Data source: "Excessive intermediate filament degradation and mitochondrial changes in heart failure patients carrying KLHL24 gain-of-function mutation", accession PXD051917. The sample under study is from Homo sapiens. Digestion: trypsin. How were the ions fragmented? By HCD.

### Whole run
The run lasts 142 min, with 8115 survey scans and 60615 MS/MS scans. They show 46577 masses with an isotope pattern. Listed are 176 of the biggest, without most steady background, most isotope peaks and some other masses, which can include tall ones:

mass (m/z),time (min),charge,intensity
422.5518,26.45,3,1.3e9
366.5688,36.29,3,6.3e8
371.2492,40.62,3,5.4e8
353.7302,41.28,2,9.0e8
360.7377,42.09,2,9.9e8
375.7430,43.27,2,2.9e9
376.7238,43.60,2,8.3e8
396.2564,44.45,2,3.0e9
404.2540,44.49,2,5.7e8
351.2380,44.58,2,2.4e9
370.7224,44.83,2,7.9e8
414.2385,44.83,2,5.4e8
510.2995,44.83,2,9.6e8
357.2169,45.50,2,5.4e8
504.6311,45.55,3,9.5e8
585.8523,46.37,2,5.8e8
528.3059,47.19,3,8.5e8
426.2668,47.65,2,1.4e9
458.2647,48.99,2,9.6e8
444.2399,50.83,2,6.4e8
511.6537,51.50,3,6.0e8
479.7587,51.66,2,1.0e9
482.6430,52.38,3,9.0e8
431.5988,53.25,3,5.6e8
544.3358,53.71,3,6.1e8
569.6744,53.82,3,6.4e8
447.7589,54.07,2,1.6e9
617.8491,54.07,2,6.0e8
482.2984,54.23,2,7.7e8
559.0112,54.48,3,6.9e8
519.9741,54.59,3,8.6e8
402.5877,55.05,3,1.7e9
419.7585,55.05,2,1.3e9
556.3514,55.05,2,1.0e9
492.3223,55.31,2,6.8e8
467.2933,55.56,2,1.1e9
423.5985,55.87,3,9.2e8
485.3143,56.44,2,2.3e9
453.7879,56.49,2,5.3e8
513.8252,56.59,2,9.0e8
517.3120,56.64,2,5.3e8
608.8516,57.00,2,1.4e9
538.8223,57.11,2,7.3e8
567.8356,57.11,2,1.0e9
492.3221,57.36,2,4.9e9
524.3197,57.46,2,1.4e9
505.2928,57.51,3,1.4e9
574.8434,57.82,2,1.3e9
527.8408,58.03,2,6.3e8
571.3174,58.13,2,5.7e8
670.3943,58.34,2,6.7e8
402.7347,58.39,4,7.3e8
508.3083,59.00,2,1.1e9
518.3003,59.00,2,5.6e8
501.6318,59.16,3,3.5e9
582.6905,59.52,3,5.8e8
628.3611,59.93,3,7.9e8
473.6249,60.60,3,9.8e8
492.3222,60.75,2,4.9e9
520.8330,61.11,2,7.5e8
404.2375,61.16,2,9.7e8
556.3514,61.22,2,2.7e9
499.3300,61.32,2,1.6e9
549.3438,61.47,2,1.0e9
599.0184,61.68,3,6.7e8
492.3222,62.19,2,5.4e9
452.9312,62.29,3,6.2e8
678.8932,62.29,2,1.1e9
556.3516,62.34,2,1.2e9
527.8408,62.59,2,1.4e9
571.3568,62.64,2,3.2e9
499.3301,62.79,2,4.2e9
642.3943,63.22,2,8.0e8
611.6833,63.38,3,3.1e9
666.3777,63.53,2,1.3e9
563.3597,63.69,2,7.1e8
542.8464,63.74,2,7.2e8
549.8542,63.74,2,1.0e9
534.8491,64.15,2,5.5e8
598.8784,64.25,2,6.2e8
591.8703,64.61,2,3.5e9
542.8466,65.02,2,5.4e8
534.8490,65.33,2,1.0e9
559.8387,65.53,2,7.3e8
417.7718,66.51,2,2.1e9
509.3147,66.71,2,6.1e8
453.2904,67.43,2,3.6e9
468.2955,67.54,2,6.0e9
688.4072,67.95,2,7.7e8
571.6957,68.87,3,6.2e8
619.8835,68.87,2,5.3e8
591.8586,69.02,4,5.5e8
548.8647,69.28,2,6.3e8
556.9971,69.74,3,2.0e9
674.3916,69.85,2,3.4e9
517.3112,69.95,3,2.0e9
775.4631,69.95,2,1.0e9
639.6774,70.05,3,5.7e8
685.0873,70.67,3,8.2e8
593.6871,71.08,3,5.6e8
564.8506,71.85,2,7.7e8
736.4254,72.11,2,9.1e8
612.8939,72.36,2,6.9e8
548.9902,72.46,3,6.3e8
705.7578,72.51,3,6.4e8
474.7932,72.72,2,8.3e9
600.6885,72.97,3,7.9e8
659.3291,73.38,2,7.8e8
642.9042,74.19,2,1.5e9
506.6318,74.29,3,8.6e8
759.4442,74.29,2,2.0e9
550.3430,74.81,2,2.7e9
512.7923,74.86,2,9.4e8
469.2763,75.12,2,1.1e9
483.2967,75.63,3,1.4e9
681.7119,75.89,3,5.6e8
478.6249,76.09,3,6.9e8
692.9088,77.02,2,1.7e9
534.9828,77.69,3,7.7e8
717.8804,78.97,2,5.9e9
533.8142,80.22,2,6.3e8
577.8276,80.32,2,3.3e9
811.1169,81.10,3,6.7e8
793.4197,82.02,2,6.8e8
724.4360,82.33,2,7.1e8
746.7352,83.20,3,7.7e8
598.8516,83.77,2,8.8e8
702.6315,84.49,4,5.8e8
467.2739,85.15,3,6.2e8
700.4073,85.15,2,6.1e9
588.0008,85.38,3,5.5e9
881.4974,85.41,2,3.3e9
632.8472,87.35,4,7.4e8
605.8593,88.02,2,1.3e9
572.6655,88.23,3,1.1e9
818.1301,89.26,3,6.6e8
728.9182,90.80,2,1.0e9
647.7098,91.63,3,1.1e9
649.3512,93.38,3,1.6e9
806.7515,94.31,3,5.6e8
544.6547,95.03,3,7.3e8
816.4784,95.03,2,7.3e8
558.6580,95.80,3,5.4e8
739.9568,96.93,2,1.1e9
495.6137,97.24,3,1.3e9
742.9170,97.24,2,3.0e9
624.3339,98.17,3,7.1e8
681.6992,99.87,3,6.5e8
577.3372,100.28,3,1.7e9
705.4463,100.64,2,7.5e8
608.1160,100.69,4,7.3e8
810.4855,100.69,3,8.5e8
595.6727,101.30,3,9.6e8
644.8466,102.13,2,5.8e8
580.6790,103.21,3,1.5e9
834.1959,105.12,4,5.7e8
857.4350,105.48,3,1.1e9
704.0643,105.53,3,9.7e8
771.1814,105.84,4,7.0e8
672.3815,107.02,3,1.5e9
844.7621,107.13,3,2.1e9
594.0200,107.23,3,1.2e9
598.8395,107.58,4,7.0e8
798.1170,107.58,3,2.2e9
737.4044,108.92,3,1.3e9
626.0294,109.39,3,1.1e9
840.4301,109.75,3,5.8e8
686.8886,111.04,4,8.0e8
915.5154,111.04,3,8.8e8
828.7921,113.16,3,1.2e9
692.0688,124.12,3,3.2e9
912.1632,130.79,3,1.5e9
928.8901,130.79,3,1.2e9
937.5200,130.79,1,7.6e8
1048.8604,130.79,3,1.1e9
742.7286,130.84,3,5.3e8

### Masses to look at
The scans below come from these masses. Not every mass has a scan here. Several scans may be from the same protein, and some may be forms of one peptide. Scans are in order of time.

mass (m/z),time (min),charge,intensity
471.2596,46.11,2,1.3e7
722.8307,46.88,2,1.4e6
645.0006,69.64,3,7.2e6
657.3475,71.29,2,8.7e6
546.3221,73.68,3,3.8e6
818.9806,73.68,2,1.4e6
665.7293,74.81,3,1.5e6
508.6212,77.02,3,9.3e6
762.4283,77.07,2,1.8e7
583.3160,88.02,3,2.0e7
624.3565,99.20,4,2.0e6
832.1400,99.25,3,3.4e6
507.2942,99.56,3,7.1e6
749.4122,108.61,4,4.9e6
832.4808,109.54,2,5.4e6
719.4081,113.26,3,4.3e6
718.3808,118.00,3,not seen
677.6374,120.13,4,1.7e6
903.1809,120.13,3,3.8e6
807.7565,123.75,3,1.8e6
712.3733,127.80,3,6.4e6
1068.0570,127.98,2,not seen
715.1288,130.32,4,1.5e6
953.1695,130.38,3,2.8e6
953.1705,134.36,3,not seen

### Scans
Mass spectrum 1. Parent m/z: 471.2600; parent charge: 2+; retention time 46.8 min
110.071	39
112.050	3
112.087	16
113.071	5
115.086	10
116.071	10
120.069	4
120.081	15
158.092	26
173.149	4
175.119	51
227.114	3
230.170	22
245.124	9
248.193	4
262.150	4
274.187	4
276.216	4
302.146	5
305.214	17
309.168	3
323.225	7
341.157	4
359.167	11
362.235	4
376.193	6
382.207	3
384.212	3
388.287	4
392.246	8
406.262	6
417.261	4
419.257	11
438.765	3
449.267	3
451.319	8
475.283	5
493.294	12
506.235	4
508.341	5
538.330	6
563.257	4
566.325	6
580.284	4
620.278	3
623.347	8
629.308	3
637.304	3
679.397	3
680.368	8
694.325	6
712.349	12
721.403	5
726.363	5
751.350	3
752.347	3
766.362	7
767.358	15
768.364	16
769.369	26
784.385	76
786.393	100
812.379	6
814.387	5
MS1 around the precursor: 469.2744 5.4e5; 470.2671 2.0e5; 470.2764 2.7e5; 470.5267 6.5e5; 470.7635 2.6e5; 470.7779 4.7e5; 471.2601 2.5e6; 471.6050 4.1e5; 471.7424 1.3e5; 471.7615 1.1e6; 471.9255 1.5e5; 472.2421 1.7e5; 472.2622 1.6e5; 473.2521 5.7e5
Rank 1: [TMTpro]-GGFGGSR
Match confidence: firm
Protein: Heterogeneous nuclear ribonucleoprotein A1 (HNRNPA1, P09651) (or a close relative)
What each peak is:
  112.087 R-NH3 immonium
  120.081 F immonium
  158.092 y1-NH3
  175.119 y1
  245.124 y2-NH3
  262.150 y2
  302.146 y3-NH3
  305.214 tag ion
  359.167 y4-NH3
  362.235 b1
  376.193 y4
  419.257 b2
  506.235 y5-NH3
  538.330 a3
  563.257 y6-NH3
  566.325 b3
  580.284 y6
  623.347 b4
  680.368 b5

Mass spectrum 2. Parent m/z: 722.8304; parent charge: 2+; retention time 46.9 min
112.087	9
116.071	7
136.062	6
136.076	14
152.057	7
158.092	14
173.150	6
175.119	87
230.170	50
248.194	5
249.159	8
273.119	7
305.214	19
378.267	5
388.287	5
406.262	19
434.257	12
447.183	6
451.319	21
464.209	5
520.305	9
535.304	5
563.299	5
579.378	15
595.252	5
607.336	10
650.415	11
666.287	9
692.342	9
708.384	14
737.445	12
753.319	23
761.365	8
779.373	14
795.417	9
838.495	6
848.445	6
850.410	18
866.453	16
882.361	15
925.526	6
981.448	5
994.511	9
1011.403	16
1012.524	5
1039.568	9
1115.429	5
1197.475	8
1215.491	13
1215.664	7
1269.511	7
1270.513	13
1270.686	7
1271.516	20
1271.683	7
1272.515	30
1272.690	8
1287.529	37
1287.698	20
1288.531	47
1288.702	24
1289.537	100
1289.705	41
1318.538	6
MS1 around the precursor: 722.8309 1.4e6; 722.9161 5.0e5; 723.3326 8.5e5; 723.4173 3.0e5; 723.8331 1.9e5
Rank 1: [TMTpro]-EEESAMSSDR
Match confidence: firm
Protein: Myosin phosphatase Rho-interacting protein (MPRIP, Q6WCQ1)
What each peak is:
  112.087 R-NH3 immonium
  158.092 y1-NH3
  175.119 y1
  273.119 y2-NH3
  305.214 tag ion
  406.262 a1
  434.257 b1
  447.183 y4-NH3
  464.209 y4
  535.304 a2
  563.299 b2
  595.252 y5
  666.287 y6
  692.342 b3
  753.319 y7
  761.365 b4-H2O
  779.373 b4
  850.410 b5
  882.361 y8
  981.448 b6
  1011.403 y9
Probably mixed in: [TMTpro]-TNSTSAQK[TMTpro] (2+, m/z 722.92): y1 451.319, b2 520.305, y2 579.378, b3 607.336, y3 650.415, b4 708.384, y4 737.445, b5 795.417, y5 838.495, b6 866.453, y6 925.526, b7 994.511, y7 1039.568

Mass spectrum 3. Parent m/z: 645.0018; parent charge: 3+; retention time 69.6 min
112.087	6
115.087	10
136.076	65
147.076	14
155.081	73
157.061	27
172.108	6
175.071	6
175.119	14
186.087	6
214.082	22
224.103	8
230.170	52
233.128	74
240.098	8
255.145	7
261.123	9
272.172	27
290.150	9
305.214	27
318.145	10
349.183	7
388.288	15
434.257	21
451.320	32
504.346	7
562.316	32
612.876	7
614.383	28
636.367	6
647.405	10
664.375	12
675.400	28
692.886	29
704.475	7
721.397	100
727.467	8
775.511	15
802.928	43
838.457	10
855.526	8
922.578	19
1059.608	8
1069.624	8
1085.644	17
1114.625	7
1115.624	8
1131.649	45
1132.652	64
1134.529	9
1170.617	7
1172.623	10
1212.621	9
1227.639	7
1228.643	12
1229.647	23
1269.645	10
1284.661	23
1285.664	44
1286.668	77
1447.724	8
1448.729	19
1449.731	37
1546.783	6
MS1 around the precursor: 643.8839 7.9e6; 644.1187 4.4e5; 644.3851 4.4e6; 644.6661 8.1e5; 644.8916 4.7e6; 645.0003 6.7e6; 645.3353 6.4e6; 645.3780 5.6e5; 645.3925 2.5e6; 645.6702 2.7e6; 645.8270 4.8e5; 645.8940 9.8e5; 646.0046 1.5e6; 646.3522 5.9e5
Rank 1: SSGPYGGGGQYFAK[TMTpro]PR
Match confidence: firm
Protein: Heterogeneous nuclear ribonucleoprotein A1 (HNRNPA1, P09651)
What each peak is:
  112.087 R-NH3 immonium
  136.076 Y immonium
  147.076 a2
  157.061 b2-H2O
  175.071 b2
  175.119 y1
  214.082 b3-H2O
  255.145 y2-NH3
  272.172 y2
  305.214 tag ion
  318.145 internal GPY
  664.375 y9^2
  692.886 y10^2
  704.475 y3
  721.397 y11^2
  775.511 y4
  802.928 y12^2
  922.578 y5
  1085.644 y6

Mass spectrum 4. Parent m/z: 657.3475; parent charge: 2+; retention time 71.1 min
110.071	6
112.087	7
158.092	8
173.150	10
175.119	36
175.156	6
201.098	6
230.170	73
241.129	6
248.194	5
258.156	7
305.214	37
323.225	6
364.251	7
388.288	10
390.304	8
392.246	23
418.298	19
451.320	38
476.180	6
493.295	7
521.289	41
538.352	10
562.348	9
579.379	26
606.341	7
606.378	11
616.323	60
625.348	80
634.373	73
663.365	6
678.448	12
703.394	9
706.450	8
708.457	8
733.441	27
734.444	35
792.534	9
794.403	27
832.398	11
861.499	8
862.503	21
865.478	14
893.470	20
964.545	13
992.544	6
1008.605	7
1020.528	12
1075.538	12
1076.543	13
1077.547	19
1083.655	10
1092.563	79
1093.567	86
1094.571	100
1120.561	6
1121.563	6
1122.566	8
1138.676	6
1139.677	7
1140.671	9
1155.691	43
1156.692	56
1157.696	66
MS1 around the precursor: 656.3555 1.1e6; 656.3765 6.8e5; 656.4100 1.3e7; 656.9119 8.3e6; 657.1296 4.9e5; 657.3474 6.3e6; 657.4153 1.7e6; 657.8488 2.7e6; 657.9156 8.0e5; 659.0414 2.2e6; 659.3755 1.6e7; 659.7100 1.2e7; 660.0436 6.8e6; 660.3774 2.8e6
Rank 1: [TMTpro]-LTDC[Carbamidomethyl]VVM[Oxidation]R
Match confidence: good
Protein: Heterogeneous nuclear ribonucleoprotein A1 (HNRNPA1, P09651) (or a close relative)
What each peak is:
  112.087 R-NH3 immonium
  158.092 y1-NH3
  175.119 y1
  258.156 y2-CH4SO
  305.214 tag ion
  390.304 a1
  418.298 b1
  606.378 a3
  616.323 y5-CH4SO
  625.348 prec-CH4SO^2
  634.373 b3
  794.403 b4
  832.398 y7-CH4SO
  865.478 a5
  893.470 b5
  964.545 a6
  992.544 b6
  1121.563 b7-H2O
  1122.566 b7-H2O 13C

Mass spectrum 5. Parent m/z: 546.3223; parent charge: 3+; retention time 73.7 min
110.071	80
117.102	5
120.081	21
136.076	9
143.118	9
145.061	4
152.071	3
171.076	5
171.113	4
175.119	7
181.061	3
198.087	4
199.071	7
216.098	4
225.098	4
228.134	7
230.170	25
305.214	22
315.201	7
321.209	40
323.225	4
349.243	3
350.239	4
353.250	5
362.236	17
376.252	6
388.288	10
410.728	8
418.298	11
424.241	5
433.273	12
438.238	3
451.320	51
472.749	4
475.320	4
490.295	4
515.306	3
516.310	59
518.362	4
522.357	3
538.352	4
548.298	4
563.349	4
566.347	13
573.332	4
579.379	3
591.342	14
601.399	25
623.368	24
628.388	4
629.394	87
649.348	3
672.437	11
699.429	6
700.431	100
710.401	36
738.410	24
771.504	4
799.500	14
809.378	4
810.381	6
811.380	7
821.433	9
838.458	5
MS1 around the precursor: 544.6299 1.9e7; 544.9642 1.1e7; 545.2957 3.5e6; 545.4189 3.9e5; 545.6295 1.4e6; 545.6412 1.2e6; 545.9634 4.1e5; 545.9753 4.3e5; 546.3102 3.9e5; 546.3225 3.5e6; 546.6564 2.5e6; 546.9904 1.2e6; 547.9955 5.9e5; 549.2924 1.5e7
Rank 1: [TMTpro]-GPGLAVQSGDK[TMTpro]
Match confidence: firm
Protein: RNA-binding protein 14 (RBM14, Q96PK6)
What each peak is:
  143.118 internal GL-CO
  145.061 internal SG
  171.113 internal GL
  198.087 internal QS-H2O
  216.098 internal QS
  228.134 internal VQ
  305.214 tag ion
  362.236 b1
  410.728 y5-H2O^2
  451.320 y1
  516.310 b3
  566.347 y2
  601.399 a4
  623.368 y3
  629.394 b4
  672.437 a5
  700.431 b5
  710.401 y4
  771.504 a6
  799.500 b6
  821.433 y5-NH3
  838.458 y5

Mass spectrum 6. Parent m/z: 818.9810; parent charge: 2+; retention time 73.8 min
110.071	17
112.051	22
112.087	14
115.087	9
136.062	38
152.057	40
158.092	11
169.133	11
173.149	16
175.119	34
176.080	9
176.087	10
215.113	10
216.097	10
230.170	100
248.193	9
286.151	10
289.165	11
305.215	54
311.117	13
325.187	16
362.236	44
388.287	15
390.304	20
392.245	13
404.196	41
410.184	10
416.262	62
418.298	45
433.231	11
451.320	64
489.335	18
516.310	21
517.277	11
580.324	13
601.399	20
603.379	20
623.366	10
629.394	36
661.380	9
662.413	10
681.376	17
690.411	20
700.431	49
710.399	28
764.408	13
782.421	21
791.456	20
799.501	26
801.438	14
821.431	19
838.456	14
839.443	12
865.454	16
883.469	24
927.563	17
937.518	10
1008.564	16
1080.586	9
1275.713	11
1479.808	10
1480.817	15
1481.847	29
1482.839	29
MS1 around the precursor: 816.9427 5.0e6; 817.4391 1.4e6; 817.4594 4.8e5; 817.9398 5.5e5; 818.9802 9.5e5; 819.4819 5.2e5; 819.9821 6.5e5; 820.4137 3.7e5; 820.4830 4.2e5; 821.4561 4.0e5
Same neutral mass as scan 5, at another charge and at about the same time. Recurring here: scan 5's b3, b4, b5, b6, y1, y3, y4 and y5.
Rank 1: [TMTpro]-GPGLAVQSGDK[TMTpro]
Match confidence: firm
Protein: RNA-binding protein 14 (RBM14, Q96PK6)
What each peak is:
  305.215 tag ion
  362.236 b1
  451.320 y1
  516.310 b3
  601.399 a4
  623.366 y3
  629.394 b4
  700.431 b5
  710.399 y4
  799.501 b6
  821.431 y5-NH3
  838.456 y5
  927.563 b7
  937.518 y6
  1008.564 y7
  1275.713 y10

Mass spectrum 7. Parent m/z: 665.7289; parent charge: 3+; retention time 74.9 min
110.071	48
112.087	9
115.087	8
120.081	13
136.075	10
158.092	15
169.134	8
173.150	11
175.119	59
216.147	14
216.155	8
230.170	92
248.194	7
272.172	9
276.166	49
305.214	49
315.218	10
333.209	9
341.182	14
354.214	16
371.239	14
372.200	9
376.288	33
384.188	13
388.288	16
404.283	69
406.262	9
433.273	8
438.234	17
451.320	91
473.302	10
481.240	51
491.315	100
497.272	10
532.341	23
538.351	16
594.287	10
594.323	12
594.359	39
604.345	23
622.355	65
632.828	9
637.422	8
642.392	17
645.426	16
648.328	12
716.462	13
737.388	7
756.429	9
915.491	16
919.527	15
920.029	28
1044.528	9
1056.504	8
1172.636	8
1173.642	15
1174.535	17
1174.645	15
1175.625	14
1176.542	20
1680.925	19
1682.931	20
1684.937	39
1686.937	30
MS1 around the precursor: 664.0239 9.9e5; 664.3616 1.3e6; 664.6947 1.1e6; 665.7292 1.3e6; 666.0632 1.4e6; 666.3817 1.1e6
Rank 1: [TMTpro]-TK[TMTpro]IESGEGTIPVR
Match confidence: good
Protein: Double-stranded RNA-specific editase 1 (ADARB1, P78563)
What each peak is:
  112.087 R-NH3 immonium
  158.092 y1-NH3
  175.119 y1
  305.214 tag ion
  354.214 y3-NH3
  371.239 y3
  406.262 b1
  532.341 b4-NH3^2
  642.392 y6
  756.429 b9^2
  915.491 y9
  1044.528 y10

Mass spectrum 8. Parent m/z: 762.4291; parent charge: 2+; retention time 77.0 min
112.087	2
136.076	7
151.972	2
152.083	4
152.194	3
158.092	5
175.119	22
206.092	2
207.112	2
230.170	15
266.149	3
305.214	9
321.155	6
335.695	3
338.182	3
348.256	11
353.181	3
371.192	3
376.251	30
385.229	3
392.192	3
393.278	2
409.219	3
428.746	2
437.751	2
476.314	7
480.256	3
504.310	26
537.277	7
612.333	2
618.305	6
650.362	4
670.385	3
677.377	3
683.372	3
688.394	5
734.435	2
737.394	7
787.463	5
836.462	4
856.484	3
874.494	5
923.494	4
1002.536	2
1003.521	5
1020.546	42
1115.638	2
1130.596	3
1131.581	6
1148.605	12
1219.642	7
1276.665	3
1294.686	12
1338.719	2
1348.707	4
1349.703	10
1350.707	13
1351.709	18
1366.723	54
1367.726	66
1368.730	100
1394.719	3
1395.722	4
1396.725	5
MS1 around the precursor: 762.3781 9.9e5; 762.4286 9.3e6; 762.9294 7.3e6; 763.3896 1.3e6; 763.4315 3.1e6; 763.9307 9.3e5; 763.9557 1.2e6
Rank 1: [TMTpro]-AQPSVSLGAAYR
Match confidence: firm
Protein: RNA-binding protein 14 (RBM14, Q96PK6)
What each peak is:
  112.087 R-NH3 immonium
  136.076 Y immonium
  158.092 y1-NH3
  175.119 y1
  305.214 tag ion
  321.155 y2-NH3
  338.182 y2
  348.256 a1
  371.192 internal PSVS
  376.251 b1
  392.192 y3-NH3
  409.219 y3
  476.314 a2
  480.256 y4
  504.310 b2
  537.277 y5
  650.362 y6
  670.385 b4-H2O
  688.394 b4
  737.394 y7
  787.463 b5
  836.462 y8
  856.484 b6-H2O
  874.494 b6
  923.494 y9
  1002.536 y10-H2O
  1003.521 y10-NH3
  1020.546 y10
  1115.638 b9
  1130.596 y11-H2O
  1131.581 y11-NH3
  1148.605 y11

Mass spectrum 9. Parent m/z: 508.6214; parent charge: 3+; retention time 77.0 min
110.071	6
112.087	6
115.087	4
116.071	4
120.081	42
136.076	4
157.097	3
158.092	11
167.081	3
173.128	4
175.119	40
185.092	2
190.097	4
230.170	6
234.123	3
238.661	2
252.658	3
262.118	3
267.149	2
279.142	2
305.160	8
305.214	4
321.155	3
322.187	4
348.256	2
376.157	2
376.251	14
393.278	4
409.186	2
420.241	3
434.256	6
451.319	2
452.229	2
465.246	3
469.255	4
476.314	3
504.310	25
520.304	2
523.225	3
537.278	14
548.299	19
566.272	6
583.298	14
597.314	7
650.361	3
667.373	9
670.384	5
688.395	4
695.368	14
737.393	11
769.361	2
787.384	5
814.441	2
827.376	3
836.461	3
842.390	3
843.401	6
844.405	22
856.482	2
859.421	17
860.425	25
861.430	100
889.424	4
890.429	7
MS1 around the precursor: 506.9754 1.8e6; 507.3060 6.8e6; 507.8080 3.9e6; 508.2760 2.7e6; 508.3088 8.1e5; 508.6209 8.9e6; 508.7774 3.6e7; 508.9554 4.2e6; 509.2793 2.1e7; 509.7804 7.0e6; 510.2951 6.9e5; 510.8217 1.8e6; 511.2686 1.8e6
Same neutral mass as scan 8, at another charge and at about the same time. Shared peaks include that scan's b1, b2, b4, y1, y5, y6, y7 and y8.
Rank 1: [TMTpro]-AQPSVSLGAAYR
Match confidence: firm
Protein: RNA-binding protein 14 (RBM14, Q96PK6)
What each peak is:
  112.087 R-NH3 immonium
  136.076 Y immonium
  158.092 y1-NH3
  175.119 y1
  305.214 tag ion
  321.155 y2-NH3
  348.256 a1
  376.251 b1
  476.314 a2
  504.310 b2
  537.278 y5
  650.361 y6
  670.384 b4-H2O
  688.395 b4
  737.393 y7
  836.461 y8
  856.482 b6-H2O

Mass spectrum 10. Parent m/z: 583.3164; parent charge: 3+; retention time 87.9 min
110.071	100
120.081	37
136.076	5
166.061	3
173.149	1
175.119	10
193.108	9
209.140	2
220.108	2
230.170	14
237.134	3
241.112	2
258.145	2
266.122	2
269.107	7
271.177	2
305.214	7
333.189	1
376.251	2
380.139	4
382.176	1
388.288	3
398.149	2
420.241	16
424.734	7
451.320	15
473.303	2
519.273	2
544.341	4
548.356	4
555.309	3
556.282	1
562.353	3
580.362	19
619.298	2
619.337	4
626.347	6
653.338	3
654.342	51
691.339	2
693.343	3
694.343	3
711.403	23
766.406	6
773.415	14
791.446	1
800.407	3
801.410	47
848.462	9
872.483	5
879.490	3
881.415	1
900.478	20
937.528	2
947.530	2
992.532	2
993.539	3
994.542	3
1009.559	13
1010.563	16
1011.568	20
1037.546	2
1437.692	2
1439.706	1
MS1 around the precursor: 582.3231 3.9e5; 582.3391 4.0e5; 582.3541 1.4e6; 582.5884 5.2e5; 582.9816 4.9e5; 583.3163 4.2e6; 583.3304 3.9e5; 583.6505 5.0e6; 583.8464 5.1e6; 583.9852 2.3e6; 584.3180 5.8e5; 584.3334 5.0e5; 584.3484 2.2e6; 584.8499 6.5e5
Rank 1: [TMTpro]-DYAFVHMEK[TMTpro]
Match confidence: firm
Protein: RNA-binding protein 14 (RBM14, Q96PK6)
What each peak is:
  110.071 H immonium
  120.081 F immonium
  136.076 Y immonium
  209.140 internal VH-CO
  237.134 internal VH
  241.112 internal HM-CO
  269.107 internal HM
  305.214 tag ion
  380.139 internal HME-H2O
  382.176 internal YAF
  398.149 internal HME
  420.241 b1
  424.734 y4^2
  451.320 y1
  519.273 b6^2
  555.309 a2
  562.353 y2-H2O
  580.362 y2
  626.347 a3
  654.342 b3
  711.403 y3
  773.415 a4
  801.410 b4
  848.462 y4
  872.483 a5
  900.478 b5
  947.530 y5
  1037.546 b6

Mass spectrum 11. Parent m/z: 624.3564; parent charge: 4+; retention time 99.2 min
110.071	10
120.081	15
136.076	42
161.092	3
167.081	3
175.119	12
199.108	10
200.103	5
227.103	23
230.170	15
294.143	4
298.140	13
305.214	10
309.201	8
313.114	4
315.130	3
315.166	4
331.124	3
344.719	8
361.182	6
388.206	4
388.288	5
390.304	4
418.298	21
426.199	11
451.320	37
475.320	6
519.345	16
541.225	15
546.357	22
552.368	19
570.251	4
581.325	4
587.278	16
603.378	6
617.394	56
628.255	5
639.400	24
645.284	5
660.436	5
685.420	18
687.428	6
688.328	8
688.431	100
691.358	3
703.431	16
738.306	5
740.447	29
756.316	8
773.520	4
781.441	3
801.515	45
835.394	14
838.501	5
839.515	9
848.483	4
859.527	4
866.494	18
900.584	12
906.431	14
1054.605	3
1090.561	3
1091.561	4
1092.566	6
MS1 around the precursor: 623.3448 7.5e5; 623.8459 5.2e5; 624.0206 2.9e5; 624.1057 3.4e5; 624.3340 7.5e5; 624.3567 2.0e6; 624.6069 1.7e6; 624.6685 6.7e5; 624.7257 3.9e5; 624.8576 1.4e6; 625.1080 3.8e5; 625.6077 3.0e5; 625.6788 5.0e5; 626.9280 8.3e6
Rank 1: [TMTpro]-LGAAALVPEAQDSQVTSTK[TMTpro]
Match confidence: firm
Protein: Uncharacterized protein C19orf47 (C19orf47, Q8N9M1)
What each peak is:
  199.108 internal PE-CO
  200.103 internal AQ
  227.103 internal PE
  298.140 internal PEA
  305.214 tag ion
  313.114 internal QDS-H2O
  315.130 internal AQD
  315.166 internal SQV
  331.124 internal QDS
  390.304 a1
  418.298 b1
  426.199 internal PEAQ
  451.320 y1
  475.320 b2
  541.225 internal PEAQD
  546.357 b3
  552.368 y2
  617.394 b4
  628.255 internal PEAQDS
  639.400 y3
  660.436 a5
  688.431 b5
  740.447 y4
  773.520 a6
  801.515 b6
  839.515 y5
  900.584 b7
  1054.605 y7
Probably mixed in: [TMTpro]-ITPSYVAFTPEGER (3+, m/z 624.33): y1 175.119, y3 361.182, b2 519.345, y5 587.278, y6 688.328, b4 703.431, y7 835.394, b5 866.494, y8 906.431

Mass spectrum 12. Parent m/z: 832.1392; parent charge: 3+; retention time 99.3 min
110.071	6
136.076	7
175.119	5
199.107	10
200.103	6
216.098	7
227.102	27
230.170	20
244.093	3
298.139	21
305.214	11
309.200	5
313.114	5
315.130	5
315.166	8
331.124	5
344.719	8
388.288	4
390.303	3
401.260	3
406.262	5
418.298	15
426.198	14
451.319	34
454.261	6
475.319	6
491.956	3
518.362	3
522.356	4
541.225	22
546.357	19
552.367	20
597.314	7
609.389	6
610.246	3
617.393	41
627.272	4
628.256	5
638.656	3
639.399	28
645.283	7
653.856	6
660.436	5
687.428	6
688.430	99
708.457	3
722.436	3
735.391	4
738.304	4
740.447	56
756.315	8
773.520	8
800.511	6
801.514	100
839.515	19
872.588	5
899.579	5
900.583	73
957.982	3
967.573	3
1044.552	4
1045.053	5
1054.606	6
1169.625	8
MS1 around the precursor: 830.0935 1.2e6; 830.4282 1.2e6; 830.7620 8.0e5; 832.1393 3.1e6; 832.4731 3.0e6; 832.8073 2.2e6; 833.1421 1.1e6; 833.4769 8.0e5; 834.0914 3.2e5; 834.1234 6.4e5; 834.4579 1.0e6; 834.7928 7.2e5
Same neutral mass as scan 11, at another charge and at about the same time. The peaks in common include scan 11's b6, b7, y1, y2, y3, y4, y5 and y7.
Rank 1: [TMTpro]-LGAAALVPEAQDSQVTSTK[TMTpro]
Match confidence: firm
Protein: Uncharacterized protein C19orf47 (C19orf47, Q8N9M1)
What each peak is:
  199.107 internal PE-CO
  200.103 internal AQ
  216.098 internal SQ
  227.102 internal PE
  244.093 internal QD
  298.139 internal PEA
  305.214 tag ion
  313.114 internal QDS-H2O
  315.130 internal AQD
  315.166 internal SQV
  331.124 internal QDS
  390.303 a1
  418.298 b1
  426.198 internal PEAQ
  451.319 y1
  475.319 b2
  518.362 a3
  541.225 internal PEAQD
  546.357 b3
  552.367 y2
  617.393 b4
  628.256 internal PEAQDS
  639.399 y3
  660.436 a5
  688.430 b5
  722.436 y4-H2O
  740.447 y4
  773.520 a6
  801.514 b6
  839.515 y5
  872.588 a7
  900.583 b7
  967.573 y6
  1054.606 y7
  1169.625 y8

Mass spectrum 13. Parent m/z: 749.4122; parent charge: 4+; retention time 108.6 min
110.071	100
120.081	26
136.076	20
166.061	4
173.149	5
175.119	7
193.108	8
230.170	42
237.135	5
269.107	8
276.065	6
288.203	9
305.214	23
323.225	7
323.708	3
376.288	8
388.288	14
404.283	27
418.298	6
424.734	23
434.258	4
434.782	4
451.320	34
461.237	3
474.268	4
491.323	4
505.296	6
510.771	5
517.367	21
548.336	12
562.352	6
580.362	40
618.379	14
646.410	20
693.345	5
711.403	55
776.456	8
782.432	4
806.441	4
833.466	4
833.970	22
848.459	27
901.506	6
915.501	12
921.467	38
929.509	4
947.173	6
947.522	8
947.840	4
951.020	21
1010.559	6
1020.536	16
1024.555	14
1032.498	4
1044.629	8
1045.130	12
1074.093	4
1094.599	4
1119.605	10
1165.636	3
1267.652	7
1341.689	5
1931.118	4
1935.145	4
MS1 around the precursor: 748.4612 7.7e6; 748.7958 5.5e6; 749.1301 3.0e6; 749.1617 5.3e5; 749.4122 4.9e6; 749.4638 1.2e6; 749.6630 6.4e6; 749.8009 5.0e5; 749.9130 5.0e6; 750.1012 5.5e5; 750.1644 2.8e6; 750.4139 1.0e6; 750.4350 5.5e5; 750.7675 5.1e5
Relative to scan 10, the neutral mass is about 1246.69 Da heavier. The peaks in common include that scan's y1, y2, y3, y4, y4^2 and y5.
Rank 1: [TMTpro]-VIEC[Carbamidomethyl]DVVK[TMTpro]DYAFVHMEK[TMTpro]
Match confidence: firm
Protein: RNA-binding protein 14 (RBM14, Q96PK6)
What each peak is:
  110.071 H immonium
  120.081 F immonium
  136.076 Y immonium
  237.135 internal VH
  269.107 internal HM
  276.065 internal C[Carbamidomethyl]D
  305.214 tag ion
  376.288 a1
  404.283 b1
  424.734 y4^2
  451.320 y1
  474.268 y5^2
  517.367 b2
  548.336 internal K[TMTpro]D
  562.352 y2-H2O
  580.362 y2
  646.410 b3
  711.403 y3
  776.456 b8^2
  782.432 internal K[TMTpro]DYA
  806.441 b4
  833.970 b9^2
  848.459 y4
  915.501 b10^2
  921.467 b5
  947.522 y5
  951.020 b11^2
  1020.536 b6
  1024.555 b12^2
  1074.093 b13^2
  1094.599 y6
  1119.605 b7
  1165.636 y7

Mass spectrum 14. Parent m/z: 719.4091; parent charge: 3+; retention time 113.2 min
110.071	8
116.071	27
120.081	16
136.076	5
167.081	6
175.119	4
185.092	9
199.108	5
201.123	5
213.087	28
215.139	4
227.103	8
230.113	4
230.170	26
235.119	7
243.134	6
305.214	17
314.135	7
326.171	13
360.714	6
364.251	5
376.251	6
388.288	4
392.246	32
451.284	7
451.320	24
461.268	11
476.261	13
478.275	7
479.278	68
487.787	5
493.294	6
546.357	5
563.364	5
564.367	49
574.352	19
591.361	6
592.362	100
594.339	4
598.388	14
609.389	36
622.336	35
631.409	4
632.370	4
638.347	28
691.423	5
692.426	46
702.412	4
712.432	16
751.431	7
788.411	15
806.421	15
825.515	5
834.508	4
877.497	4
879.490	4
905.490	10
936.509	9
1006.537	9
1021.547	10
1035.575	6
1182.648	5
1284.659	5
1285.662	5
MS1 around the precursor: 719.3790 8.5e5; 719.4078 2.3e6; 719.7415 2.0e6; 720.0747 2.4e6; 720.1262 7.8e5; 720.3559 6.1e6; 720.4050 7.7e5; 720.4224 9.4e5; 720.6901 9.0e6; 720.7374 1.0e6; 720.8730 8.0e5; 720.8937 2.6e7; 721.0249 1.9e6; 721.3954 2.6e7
Rank 1: [TMTpro]-STEPSVTPDLLNFK[TMTpro]
Match confidence: firm
Protein: Myosin phosphatase Rho-interacting protein (MPRIP, Q6WCQ1)
What each peak is:
  120.081 F immonium
  305.214 tag ion
  314.135 internal EPS
  326.171 internal PDL
  364.251 a1
  392.246 b1
  451.320 y1
  493.294 b2
  594.339 a3
  598.388 y2
  622.336 b3
  712.432 y3
  788.411 b5-H2O
  806.421 b5
  825.515 y4
  877.497 a6
  905.490 b6
  1006.537 b7

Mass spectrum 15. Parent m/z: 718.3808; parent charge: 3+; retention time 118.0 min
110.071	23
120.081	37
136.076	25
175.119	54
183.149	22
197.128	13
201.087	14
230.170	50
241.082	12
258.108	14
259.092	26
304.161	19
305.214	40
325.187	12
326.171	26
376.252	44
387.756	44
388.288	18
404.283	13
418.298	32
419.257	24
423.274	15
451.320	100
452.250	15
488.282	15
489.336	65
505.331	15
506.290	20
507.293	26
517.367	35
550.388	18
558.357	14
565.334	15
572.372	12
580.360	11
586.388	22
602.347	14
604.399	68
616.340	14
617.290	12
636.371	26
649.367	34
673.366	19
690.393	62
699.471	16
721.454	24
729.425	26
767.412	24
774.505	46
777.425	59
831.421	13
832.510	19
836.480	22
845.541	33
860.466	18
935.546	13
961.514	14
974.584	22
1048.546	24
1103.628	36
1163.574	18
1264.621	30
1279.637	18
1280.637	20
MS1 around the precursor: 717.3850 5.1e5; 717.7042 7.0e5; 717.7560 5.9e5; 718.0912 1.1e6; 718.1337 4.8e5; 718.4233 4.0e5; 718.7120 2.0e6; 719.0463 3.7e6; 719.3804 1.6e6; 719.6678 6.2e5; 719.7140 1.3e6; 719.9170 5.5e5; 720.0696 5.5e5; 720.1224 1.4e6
Rank 1: [TMTpro]-M[Oxidation]LAMPIDLDTLSPEER as its M+2 isotope
Match confidence: fair
Protein: Large ribosomal subunit protein mL55 (MRPL55, Q7Z7F7), if the peptide is right
What each peak is:
  175.119 y1
  304.161 y2
  305.214 tag ion
  452.250 b1
  565.334 b2
  572.372 b3-CH4SO
  617.290 y5
  636.371 b3
  767.412 b4
  831.421 y7

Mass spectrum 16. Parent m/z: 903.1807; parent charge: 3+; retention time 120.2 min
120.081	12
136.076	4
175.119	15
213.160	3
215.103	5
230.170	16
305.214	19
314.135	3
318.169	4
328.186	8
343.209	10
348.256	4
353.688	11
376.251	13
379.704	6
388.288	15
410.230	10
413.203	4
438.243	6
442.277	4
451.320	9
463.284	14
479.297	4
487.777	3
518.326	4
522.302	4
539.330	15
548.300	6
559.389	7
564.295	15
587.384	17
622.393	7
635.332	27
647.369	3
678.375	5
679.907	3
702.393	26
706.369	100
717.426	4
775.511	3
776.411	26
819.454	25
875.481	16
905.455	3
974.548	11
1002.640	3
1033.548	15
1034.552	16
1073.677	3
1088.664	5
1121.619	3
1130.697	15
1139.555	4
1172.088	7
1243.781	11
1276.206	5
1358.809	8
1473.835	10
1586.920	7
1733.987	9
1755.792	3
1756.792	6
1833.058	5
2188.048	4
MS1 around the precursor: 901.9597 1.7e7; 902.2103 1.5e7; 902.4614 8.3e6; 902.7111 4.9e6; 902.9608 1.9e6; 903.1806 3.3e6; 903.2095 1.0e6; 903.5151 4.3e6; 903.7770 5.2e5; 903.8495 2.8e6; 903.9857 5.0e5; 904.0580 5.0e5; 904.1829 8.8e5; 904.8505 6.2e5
Rank 1: [TMTpro]-ASPSEVVFLDDIGANLK[TMTpro]PAR
Match confidence: firm
Protein: Bifunctional epoxide hydrolase 2 (EPHX2, P34913)
What each peak is:
  120.081 F immonium
  175.119 y1
  305.214 tag ion
  314.135 internal PSE
  328.186 internal EVV
  343.209 y3
  348.256 a1
  376.251 b1
  413.203 internal PSEV
  463.284 b2
  622.393 y9^2
  647.369 b4
  679.907 y10^2
  775.511 y4
  776.411 b5
  875.481 b6
  974.548 b7
  1002.640 y6
  1073.677 y7
  1121.619 b8
  1130.697 y8
  1243.781 y9
  1358.809 y10
  1473.835 y11
  1586.920 y12
  1733.987 y13
  1833.058 y14

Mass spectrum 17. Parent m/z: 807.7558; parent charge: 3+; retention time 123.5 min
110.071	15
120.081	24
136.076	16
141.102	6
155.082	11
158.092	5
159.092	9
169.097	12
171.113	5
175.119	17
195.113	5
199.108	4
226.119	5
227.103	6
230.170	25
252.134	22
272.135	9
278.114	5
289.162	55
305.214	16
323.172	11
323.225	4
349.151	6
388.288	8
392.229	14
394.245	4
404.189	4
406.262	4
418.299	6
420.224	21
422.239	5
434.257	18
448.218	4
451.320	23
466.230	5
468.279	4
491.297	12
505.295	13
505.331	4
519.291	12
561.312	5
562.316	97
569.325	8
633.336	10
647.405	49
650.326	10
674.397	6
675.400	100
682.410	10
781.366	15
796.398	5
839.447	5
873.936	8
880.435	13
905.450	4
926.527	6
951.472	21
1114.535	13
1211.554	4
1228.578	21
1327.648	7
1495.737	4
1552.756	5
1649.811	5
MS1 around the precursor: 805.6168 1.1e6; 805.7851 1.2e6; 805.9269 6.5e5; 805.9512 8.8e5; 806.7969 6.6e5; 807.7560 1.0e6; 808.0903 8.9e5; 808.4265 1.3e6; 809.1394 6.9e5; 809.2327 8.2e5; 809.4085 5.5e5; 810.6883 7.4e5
Rank 1: [TMTpro]-EAGIPPGPAVNYAVMFVDNR
Match confidence: firm
Protein: Uncharacterized protein C19orf47 (C19orf47, Q8N9M1)
What each peak is:
  120.081 F immonium
  136.076 Y immonium
  141.102 internal PA-CO
  155.082 internal PG
  158.092 y1-NH3
  169.097 internal PA
  171.113 internal GI
  175.119 y1
  195.113 internal PP
  226.119 internal GPA
  252.134 y4^2
  272.135 y2-NH3
  278.114 internal NY
  289.162 y2
  305.214 tag ion
  323.172 internal PGPA
  349.151 internal NYA
  404.189 y3
  406.262 a1
  420.224 internal PPGPA
  422.239 internal PGPAV
  434.257 b1
  448.218 internal AVNY
  505.295 b2
  519.291 internal PPGPAV
  562.316 b3
  647.405 a4
  650.326 y5
  675.400 b4
  781.366 y6
  873.936 y16^2
  880.435 y7
  926.527 b7
  951.472 y8
  1114.535 y9
  1211.554 y10-NH3
  1228.578 y10
  1327.648 y11
  1495.737 y13
  1552.756 y14
  1649.811 y15

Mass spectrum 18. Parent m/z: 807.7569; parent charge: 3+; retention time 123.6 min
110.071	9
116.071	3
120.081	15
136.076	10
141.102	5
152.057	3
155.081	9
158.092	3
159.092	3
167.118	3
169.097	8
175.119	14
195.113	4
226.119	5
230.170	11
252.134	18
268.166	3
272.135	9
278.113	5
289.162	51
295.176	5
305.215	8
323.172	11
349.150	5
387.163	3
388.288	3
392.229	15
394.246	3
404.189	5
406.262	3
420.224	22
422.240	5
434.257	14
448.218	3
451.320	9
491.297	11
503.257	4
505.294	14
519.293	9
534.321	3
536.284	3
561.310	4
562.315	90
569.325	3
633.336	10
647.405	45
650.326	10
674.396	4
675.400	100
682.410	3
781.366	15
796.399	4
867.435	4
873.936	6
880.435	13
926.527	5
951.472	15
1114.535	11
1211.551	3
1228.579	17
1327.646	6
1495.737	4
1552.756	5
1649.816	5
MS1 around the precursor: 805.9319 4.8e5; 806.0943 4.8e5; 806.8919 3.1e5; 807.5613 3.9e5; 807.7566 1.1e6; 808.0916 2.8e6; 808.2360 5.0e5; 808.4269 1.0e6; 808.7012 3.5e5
Same precursor as scan 17 and at about the same time. The peaks in common include that scan's y8, y9, y10, y11, y13, y14, y15 and y16^2.
Rank 1: [TMTpro]-EAGIPPGPAVNYAVMFVDNR
Match confidence: firm
Protein: Uncharacterized protein C19orf47 (C19orf47, Q8N9M1)
What each peak is:
  120.081 F immonium
  136.076 Y immonium
  141.102 internal PA-CO
  155.081 internal PG
  158.092 y1-NH3
  167.118 internal PP-CO
  169.097 internal PA
  175.119 y1
  195.113 internal PP
  226.119 internal GPA
  252.134 y4^2
  268.166 internal GIP
  272.135 y2-NH3
  278.113 internal NY
  289.162 y2
  305.215 tag ion
  323.172 internal PGPA
  349.150 internal NYA
  387.163 y3-NH3
  404.189 y3
  406.262 a1
  420.224 internal PPGPA
  422.240 internal PGPAV
  434.257 b1
  448.218 internal AVNY
  503.257 y4
  505.294 b2
  519.293 internal PPGPAV
  534.321 a3
  536.284 internal PGPAVN
  562.315 b3
  647.405 a4
  650.326 y5
  675.400 b4
  781.366 y6
  873.936 y16^2
  880.435 y7
  926.527 b7
  951.472 y8
  1114.535 y9
  1211.551 y10-NH3
  1228.579 y10
  1327.646 y11
  1495.737 y13
  1552.756 y14
  1649.816 y15

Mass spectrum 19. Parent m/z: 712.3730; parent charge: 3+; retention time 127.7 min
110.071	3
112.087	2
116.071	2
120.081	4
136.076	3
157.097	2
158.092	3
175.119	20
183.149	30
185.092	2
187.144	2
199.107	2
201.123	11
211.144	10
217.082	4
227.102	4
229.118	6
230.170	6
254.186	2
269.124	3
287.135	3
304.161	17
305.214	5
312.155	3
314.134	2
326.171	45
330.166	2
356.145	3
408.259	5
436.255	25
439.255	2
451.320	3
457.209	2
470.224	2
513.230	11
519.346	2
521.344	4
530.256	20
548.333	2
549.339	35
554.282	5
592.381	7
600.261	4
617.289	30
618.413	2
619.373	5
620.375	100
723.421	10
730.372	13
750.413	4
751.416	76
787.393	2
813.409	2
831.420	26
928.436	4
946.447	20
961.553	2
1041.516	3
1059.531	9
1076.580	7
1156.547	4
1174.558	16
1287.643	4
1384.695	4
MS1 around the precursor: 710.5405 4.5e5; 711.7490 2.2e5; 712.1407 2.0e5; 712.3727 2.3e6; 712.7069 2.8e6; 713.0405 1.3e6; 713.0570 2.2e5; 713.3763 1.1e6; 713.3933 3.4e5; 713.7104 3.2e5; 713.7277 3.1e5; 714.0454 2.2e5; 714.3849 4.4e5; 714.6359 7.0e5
Rank 1: [TMTpro]-MLAMPIDLDTLSPEER
Match confidence: firm
Protein: Large ribosomal subunit protein mL55 (MRPL55, Q7Z7F7)
What each peak is:
  112.087 R-NH3 immonium
  157.097 internal SP-CO
  158.092 y1-NH3
  175.119 y1
  183.149 internal PI-CO
  185.092 internal SP
  199.107 internal PE-CO
  201.123 internal LS
  211.144 internal PI
  217.082 internal DT
  227.102 internal PE
  229.118 internal ID
  287.135 y2-NH3
  304.161 y2
  305.214 tag ion
  312.155 internal LDT-H2O
  314.134 internal SPE
  326.171 internal PID
  330.166 internal LDT
  356.145 internal PEE
  408.259 a1
  436.255 b1
  439.255 internal PIDL
  457.209 internal MPID
  513.230 y4-NH3
  521.344 a2
  530.256 y4
  549.339 b2
  554.282 internal PIDLD
  592.381 a3
  600.261 y5-NH3
  617.289 y5
  620.375 b3
  723.421 a4
  730.372 y6
  751.416 b4
  813.409 y7-H2O
  831.420 y7
  928.436 y8-H2O
  946.447 y8
  961.553 b6
  1041.516 y9-H2O
  1059.531 y9
  1076.580 b7
  1156.547 y10-H2O
  1174.558 y10
  1287.643 y11
  1384.695 y12

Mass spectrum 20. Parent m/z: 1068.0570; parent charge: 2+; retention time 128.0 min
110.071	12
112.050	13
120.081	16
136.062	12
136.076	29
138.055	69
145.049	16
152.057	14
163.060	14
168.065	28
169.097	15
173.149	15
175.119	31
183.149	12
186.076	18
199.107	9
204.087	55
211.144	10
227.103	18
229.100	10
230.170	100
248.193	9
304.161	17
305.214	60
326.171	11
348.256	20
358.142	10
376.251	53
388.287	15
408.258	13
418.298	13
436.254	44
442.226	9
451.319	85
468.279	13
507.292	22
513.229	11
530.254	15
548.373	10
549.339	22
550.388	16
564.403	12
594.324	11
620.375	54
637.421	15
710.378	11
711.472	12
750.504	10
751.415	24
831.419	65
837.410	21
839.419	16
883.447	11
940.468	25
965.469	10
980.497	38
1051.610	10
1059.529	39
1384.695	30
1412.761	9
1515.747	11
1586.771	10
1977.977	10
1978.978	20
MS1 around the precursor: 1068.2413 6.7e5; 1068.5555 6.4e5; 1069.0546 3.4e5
Same neutral mass as scan 19, at another charge and at about the same time. Shared peaks include that scan's b3, b4, y1, y2, y4, y7, y9 and y12.
Rank 1: [TMTpro]-MLAMPIDLDTLSPEER
Match confidence: firm
Protein: Large ribosomal subunit protein mL55 (MRPL55, Q7Z7F7)
What each peak is:
  175.119 y1
  304.161 y2
  305.214 tag ion
  326.171 internal PID
  408.258 a1
  436.254 b1
  513.229 y4-NH3
  530.254 y4
  549.339 b2
  620.375 b3
  751.415 b4
  831.419 y7
  1059.529 y9
  1384.695 y12
  1586.771 y14
Probably mixed in: [TMTpro]-AMSQDGASQFQEVIRQELELSVK[TMTpro] (3+, m/z 1067.91): y1 451.319, b2 507.292, y2 550.388, b3 594.324, y3 637.421, y4 750.504, b5 837.410, b7 965.469

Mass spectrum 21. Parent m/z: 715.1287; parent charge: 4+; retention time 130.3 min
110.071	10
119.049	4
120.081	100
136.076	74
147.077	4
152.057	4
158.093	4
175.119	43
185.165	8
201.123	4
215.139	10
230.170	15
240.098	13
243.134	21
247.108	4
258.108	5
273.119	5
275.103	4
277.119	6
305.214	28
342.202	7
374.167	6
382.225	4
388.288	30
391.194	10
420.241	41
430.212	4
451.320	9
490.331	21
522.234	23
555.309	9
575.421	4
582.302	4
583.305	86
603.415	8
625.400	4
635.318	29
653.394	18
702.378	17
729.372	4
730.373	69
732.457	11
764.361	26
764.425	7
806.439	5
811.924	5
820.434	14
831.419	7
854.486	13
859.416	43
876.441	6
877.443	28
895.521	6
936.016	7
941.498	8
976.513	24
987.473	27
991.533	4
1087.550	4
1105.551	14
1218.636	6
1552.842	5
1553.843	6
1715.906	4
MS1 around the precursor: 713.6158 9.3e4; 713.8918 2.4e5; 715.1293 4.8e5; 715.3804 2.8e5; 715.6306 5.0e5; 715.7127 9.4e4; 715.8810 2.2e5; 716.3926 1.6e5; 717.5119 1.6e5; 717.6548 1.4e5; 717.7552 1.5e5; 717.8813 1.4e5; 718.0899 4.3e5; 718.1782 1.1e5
Rank 1: [TMTpro]-DYFEQYGK[TMTpro]IEVIEIMTDR
Match confidence: firm
Protein: Heterogeneous nuclear ribonucleoprotein A1 (HNRNPA1, P09651) (or a close relative)
What each peak is:
  120.081 F immonium
  136.076 Y immonium
  158.093 y1-NH3
  175.119 y1
  215.139 internal IE-CO
  240.098 internal EQ-H2O
  243.134 internal IE
  258.108 internal EQ
  273.119 y2-NH3
  277.119 internal FE
  305.214 tag ion
  342.202 internal IEV
  374.167 y3-NH3
  391.194 y3
  420.241 b1
  490.331 internal GK[TMTpro]
  522.234 y4
  555.309 a2
  583.305 b2
  603.415 internal GK[TMTpro]I
  635.318 y5
  653.394 internal YGK[TMTpro]
  702.378 a3
  730.373 b3
  732.457 internal GK[TMTpro]IE
  764.361 y6
  811.924 b8-NH3^2
  820.434 b8^2
  831.419 a4
  854.486 y12^2
  859.416 b4
  877.443 y7
  936.016 y13^2
  941.498 b10^2
  976.513 y8
  987.473 b5
  991.533 y14-NH3^2
  1087.550 y9-H2O
  1105.551 y9
  1218.636 y10

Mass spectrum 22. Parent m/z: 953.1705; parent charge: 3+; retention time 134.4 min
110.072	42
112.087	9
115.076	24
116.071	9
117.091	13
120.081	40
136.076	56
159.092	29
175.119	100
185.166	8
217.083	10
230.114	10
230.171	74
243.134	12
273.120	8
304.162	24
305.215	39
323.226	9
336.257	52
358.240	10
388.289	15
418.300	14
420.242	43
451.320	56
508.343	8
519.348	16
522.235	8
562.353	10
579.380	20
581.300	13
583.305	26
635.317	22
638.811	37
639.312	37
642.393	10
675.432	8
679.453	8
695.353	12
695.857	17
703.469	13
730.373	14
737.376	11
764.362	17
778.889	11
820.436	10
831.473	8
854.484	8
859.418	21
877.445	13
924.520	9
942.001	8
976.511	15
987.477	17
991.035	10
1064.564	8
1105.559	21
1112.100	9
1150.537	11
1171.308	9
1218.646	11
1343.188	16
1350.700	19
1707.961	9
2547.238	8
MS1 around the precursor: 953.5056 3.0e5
Same neutral mass as scan 21, at another charge, but 4 min later. Shared peaks include scan 21's y4, y5, y6, y7, y8, y9, y10 and y12^2.
Rank 1: [TMTpro]-DYFEQYGK[TMTpro]IEVIEIMTDR
Match confidence: firm
Protein: Heterogeneous nuclear ribonucleoprotein A1 (HNRNPA1, P09651) (or a close relative)
What each peak is:
  112.087 R-NH3 immonium
  120.081 F immonium
  136.076 Y immonium
  175.119 y1
  273.120 y2-NH3
  305.215 tag ion
  420.242 b1
  522.235 y4
  583.305 b2
  635.317 y5
  675.432 internal K[TMTpro]IE
  730.373 b3
  764.362 y6
  820.436 b8^2
  854.484 y12^2
  859.418 b4
  877.445 y7
  976.511 y8
  987.477 b5
  991.035 b11^2
  1064.564 y15^2
  1105.559 y9
  1112.100 b13^2
  1150.537 b6
  1218.646 y10
  1707.961 y12

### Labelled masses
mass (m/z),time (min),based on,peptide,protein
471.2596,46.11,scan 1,[TMTpro]-GGFGGSR,HNRNPA1 (or a close relative)
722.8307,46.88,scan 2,[TMTpro]-EEESAMSSDR,MPRIP
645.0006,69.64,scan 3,SSGPYGGGGQYFAK[TMTpro]PR,HNRNPA1
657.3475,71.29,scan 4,[TMTpro]-LTDC[Carbamidomethyl]VVM[Oxidation]R,HNRNPA1 (or a close relative)
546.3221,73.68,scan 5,[TMTpro]-GPGLAVQSGDK[TMTpro],RBM14
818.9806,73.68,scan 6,[TMTpro]-GPGLAVQSGDK[TMTpro],RBM14
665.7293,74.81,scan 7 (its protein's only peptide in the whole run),[TMTpro]-TK[TMTpro]IESGEGTIPVR,ADARB1 (rests on one peptide)
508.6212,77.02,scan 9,[TMTpro]-AQPSVSLGAAYR,RBM14
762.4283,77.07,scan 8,[TMTpro]-AQPSVSLGAAYR,RBM14
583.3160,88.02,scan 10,[TMTpro]-DYAFVHMEK[TMTpro],RBM14
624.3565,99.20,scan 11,[TMTpro]-LGAAALVPEAQDSQVTSTK[TMTpro],C19orf47
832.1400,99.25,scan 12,[TMTpro]-LGAAALVPEAQDSQVTSTK[TMTpro],C19orf47
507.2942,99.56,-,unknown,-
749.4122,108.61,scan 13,[TMTpro]-VIEC[Carbamidomethyl]DVVK[TMTpro]DYAFVHMEK[TMTpro],RBM14
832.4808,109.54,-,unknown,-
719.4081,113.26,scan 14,[TMTpro]-STEPSVTPDLLNFK[TMTpro],MPRIP
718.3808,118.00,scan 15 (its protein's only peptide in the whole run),[TMTpro]-M[Oxidation]LAMPIDLDTLSPEER as its M+2 isotope (uncertain),"MRPL55, if the peptide is right (rests on one peptide)"
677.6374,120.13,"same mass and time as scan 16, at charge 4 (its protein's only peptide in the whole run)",[TMTpro]-ASPSEVVFLDDIGANLK[TMTpro]PAR,EPHX2 (rests on one peptide)
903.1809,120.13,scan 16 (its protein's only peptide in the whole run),[TMTpro]-ASPSEVVFLDDIGANLK[TMTpro]PAR,EPHX2 (rests on one peptide)
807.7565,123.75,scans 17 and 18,[TMTpro]-EAGIPPGPAVNYAVMFVDNR,C19orf47
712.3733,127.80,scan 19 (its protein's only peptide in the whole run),[TMTpro]-MLAMPIDLDTLSPEER,MRPL55 (rests on one peptide)
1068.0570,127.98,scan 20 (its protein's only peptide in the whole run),[TMTpro]-MLAMPIDLDTLSPEER,MRPL55 (rests on one peptide)
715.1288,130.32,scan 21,[TMTpro]-DYFEQYGK[TMTpro]IEVIEIMTDR,HNRNPA1 (or a close relative)
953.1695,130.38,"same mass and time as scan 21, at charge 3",[TMTpro]-DYFEQYGK[TMTpro]IEVIEIMTDR,HNRNPA1 (or a close relative)
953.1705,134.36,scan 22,[TMTpro]-DYFEQYGK[TMTpro]IEVIEIMTDR,HNRNPA1 (or a close relative)

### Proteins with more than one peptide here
- Scans 1, 3, 4, 21 and 22: 4 peptides of Heterogeneous nuclear ribonucleoprotein A1 (HNRNPA1, P09651). These scans cover residues 40-47, 123-140, 226-232 and 337-352 of its 372 residues. 3 of the peptides could also come from a close relative.
- Scans 2 and 14: 2 peptides of Myosin phosphatase Rho-interacting protein (MPRIP, Q6WCQ1). These scans cover residues 245-254 and 377-390 of its 1025 residues.
- Scans 5, 6, 8, 9, 10 and 13: 4 peptides of RNA-binding protein 14 (RBM14, Q96PK6). These scans cover residues 105-121, 154-164 and 239-250 of its 669 residues.
- Scans 11, 12, 17 and 18: 2 peptides of Uncharacterized protein C19orf47 (C19orf47, Q8N9M1). These scans cover residues 54-73 and 356-374 of its 422 residues.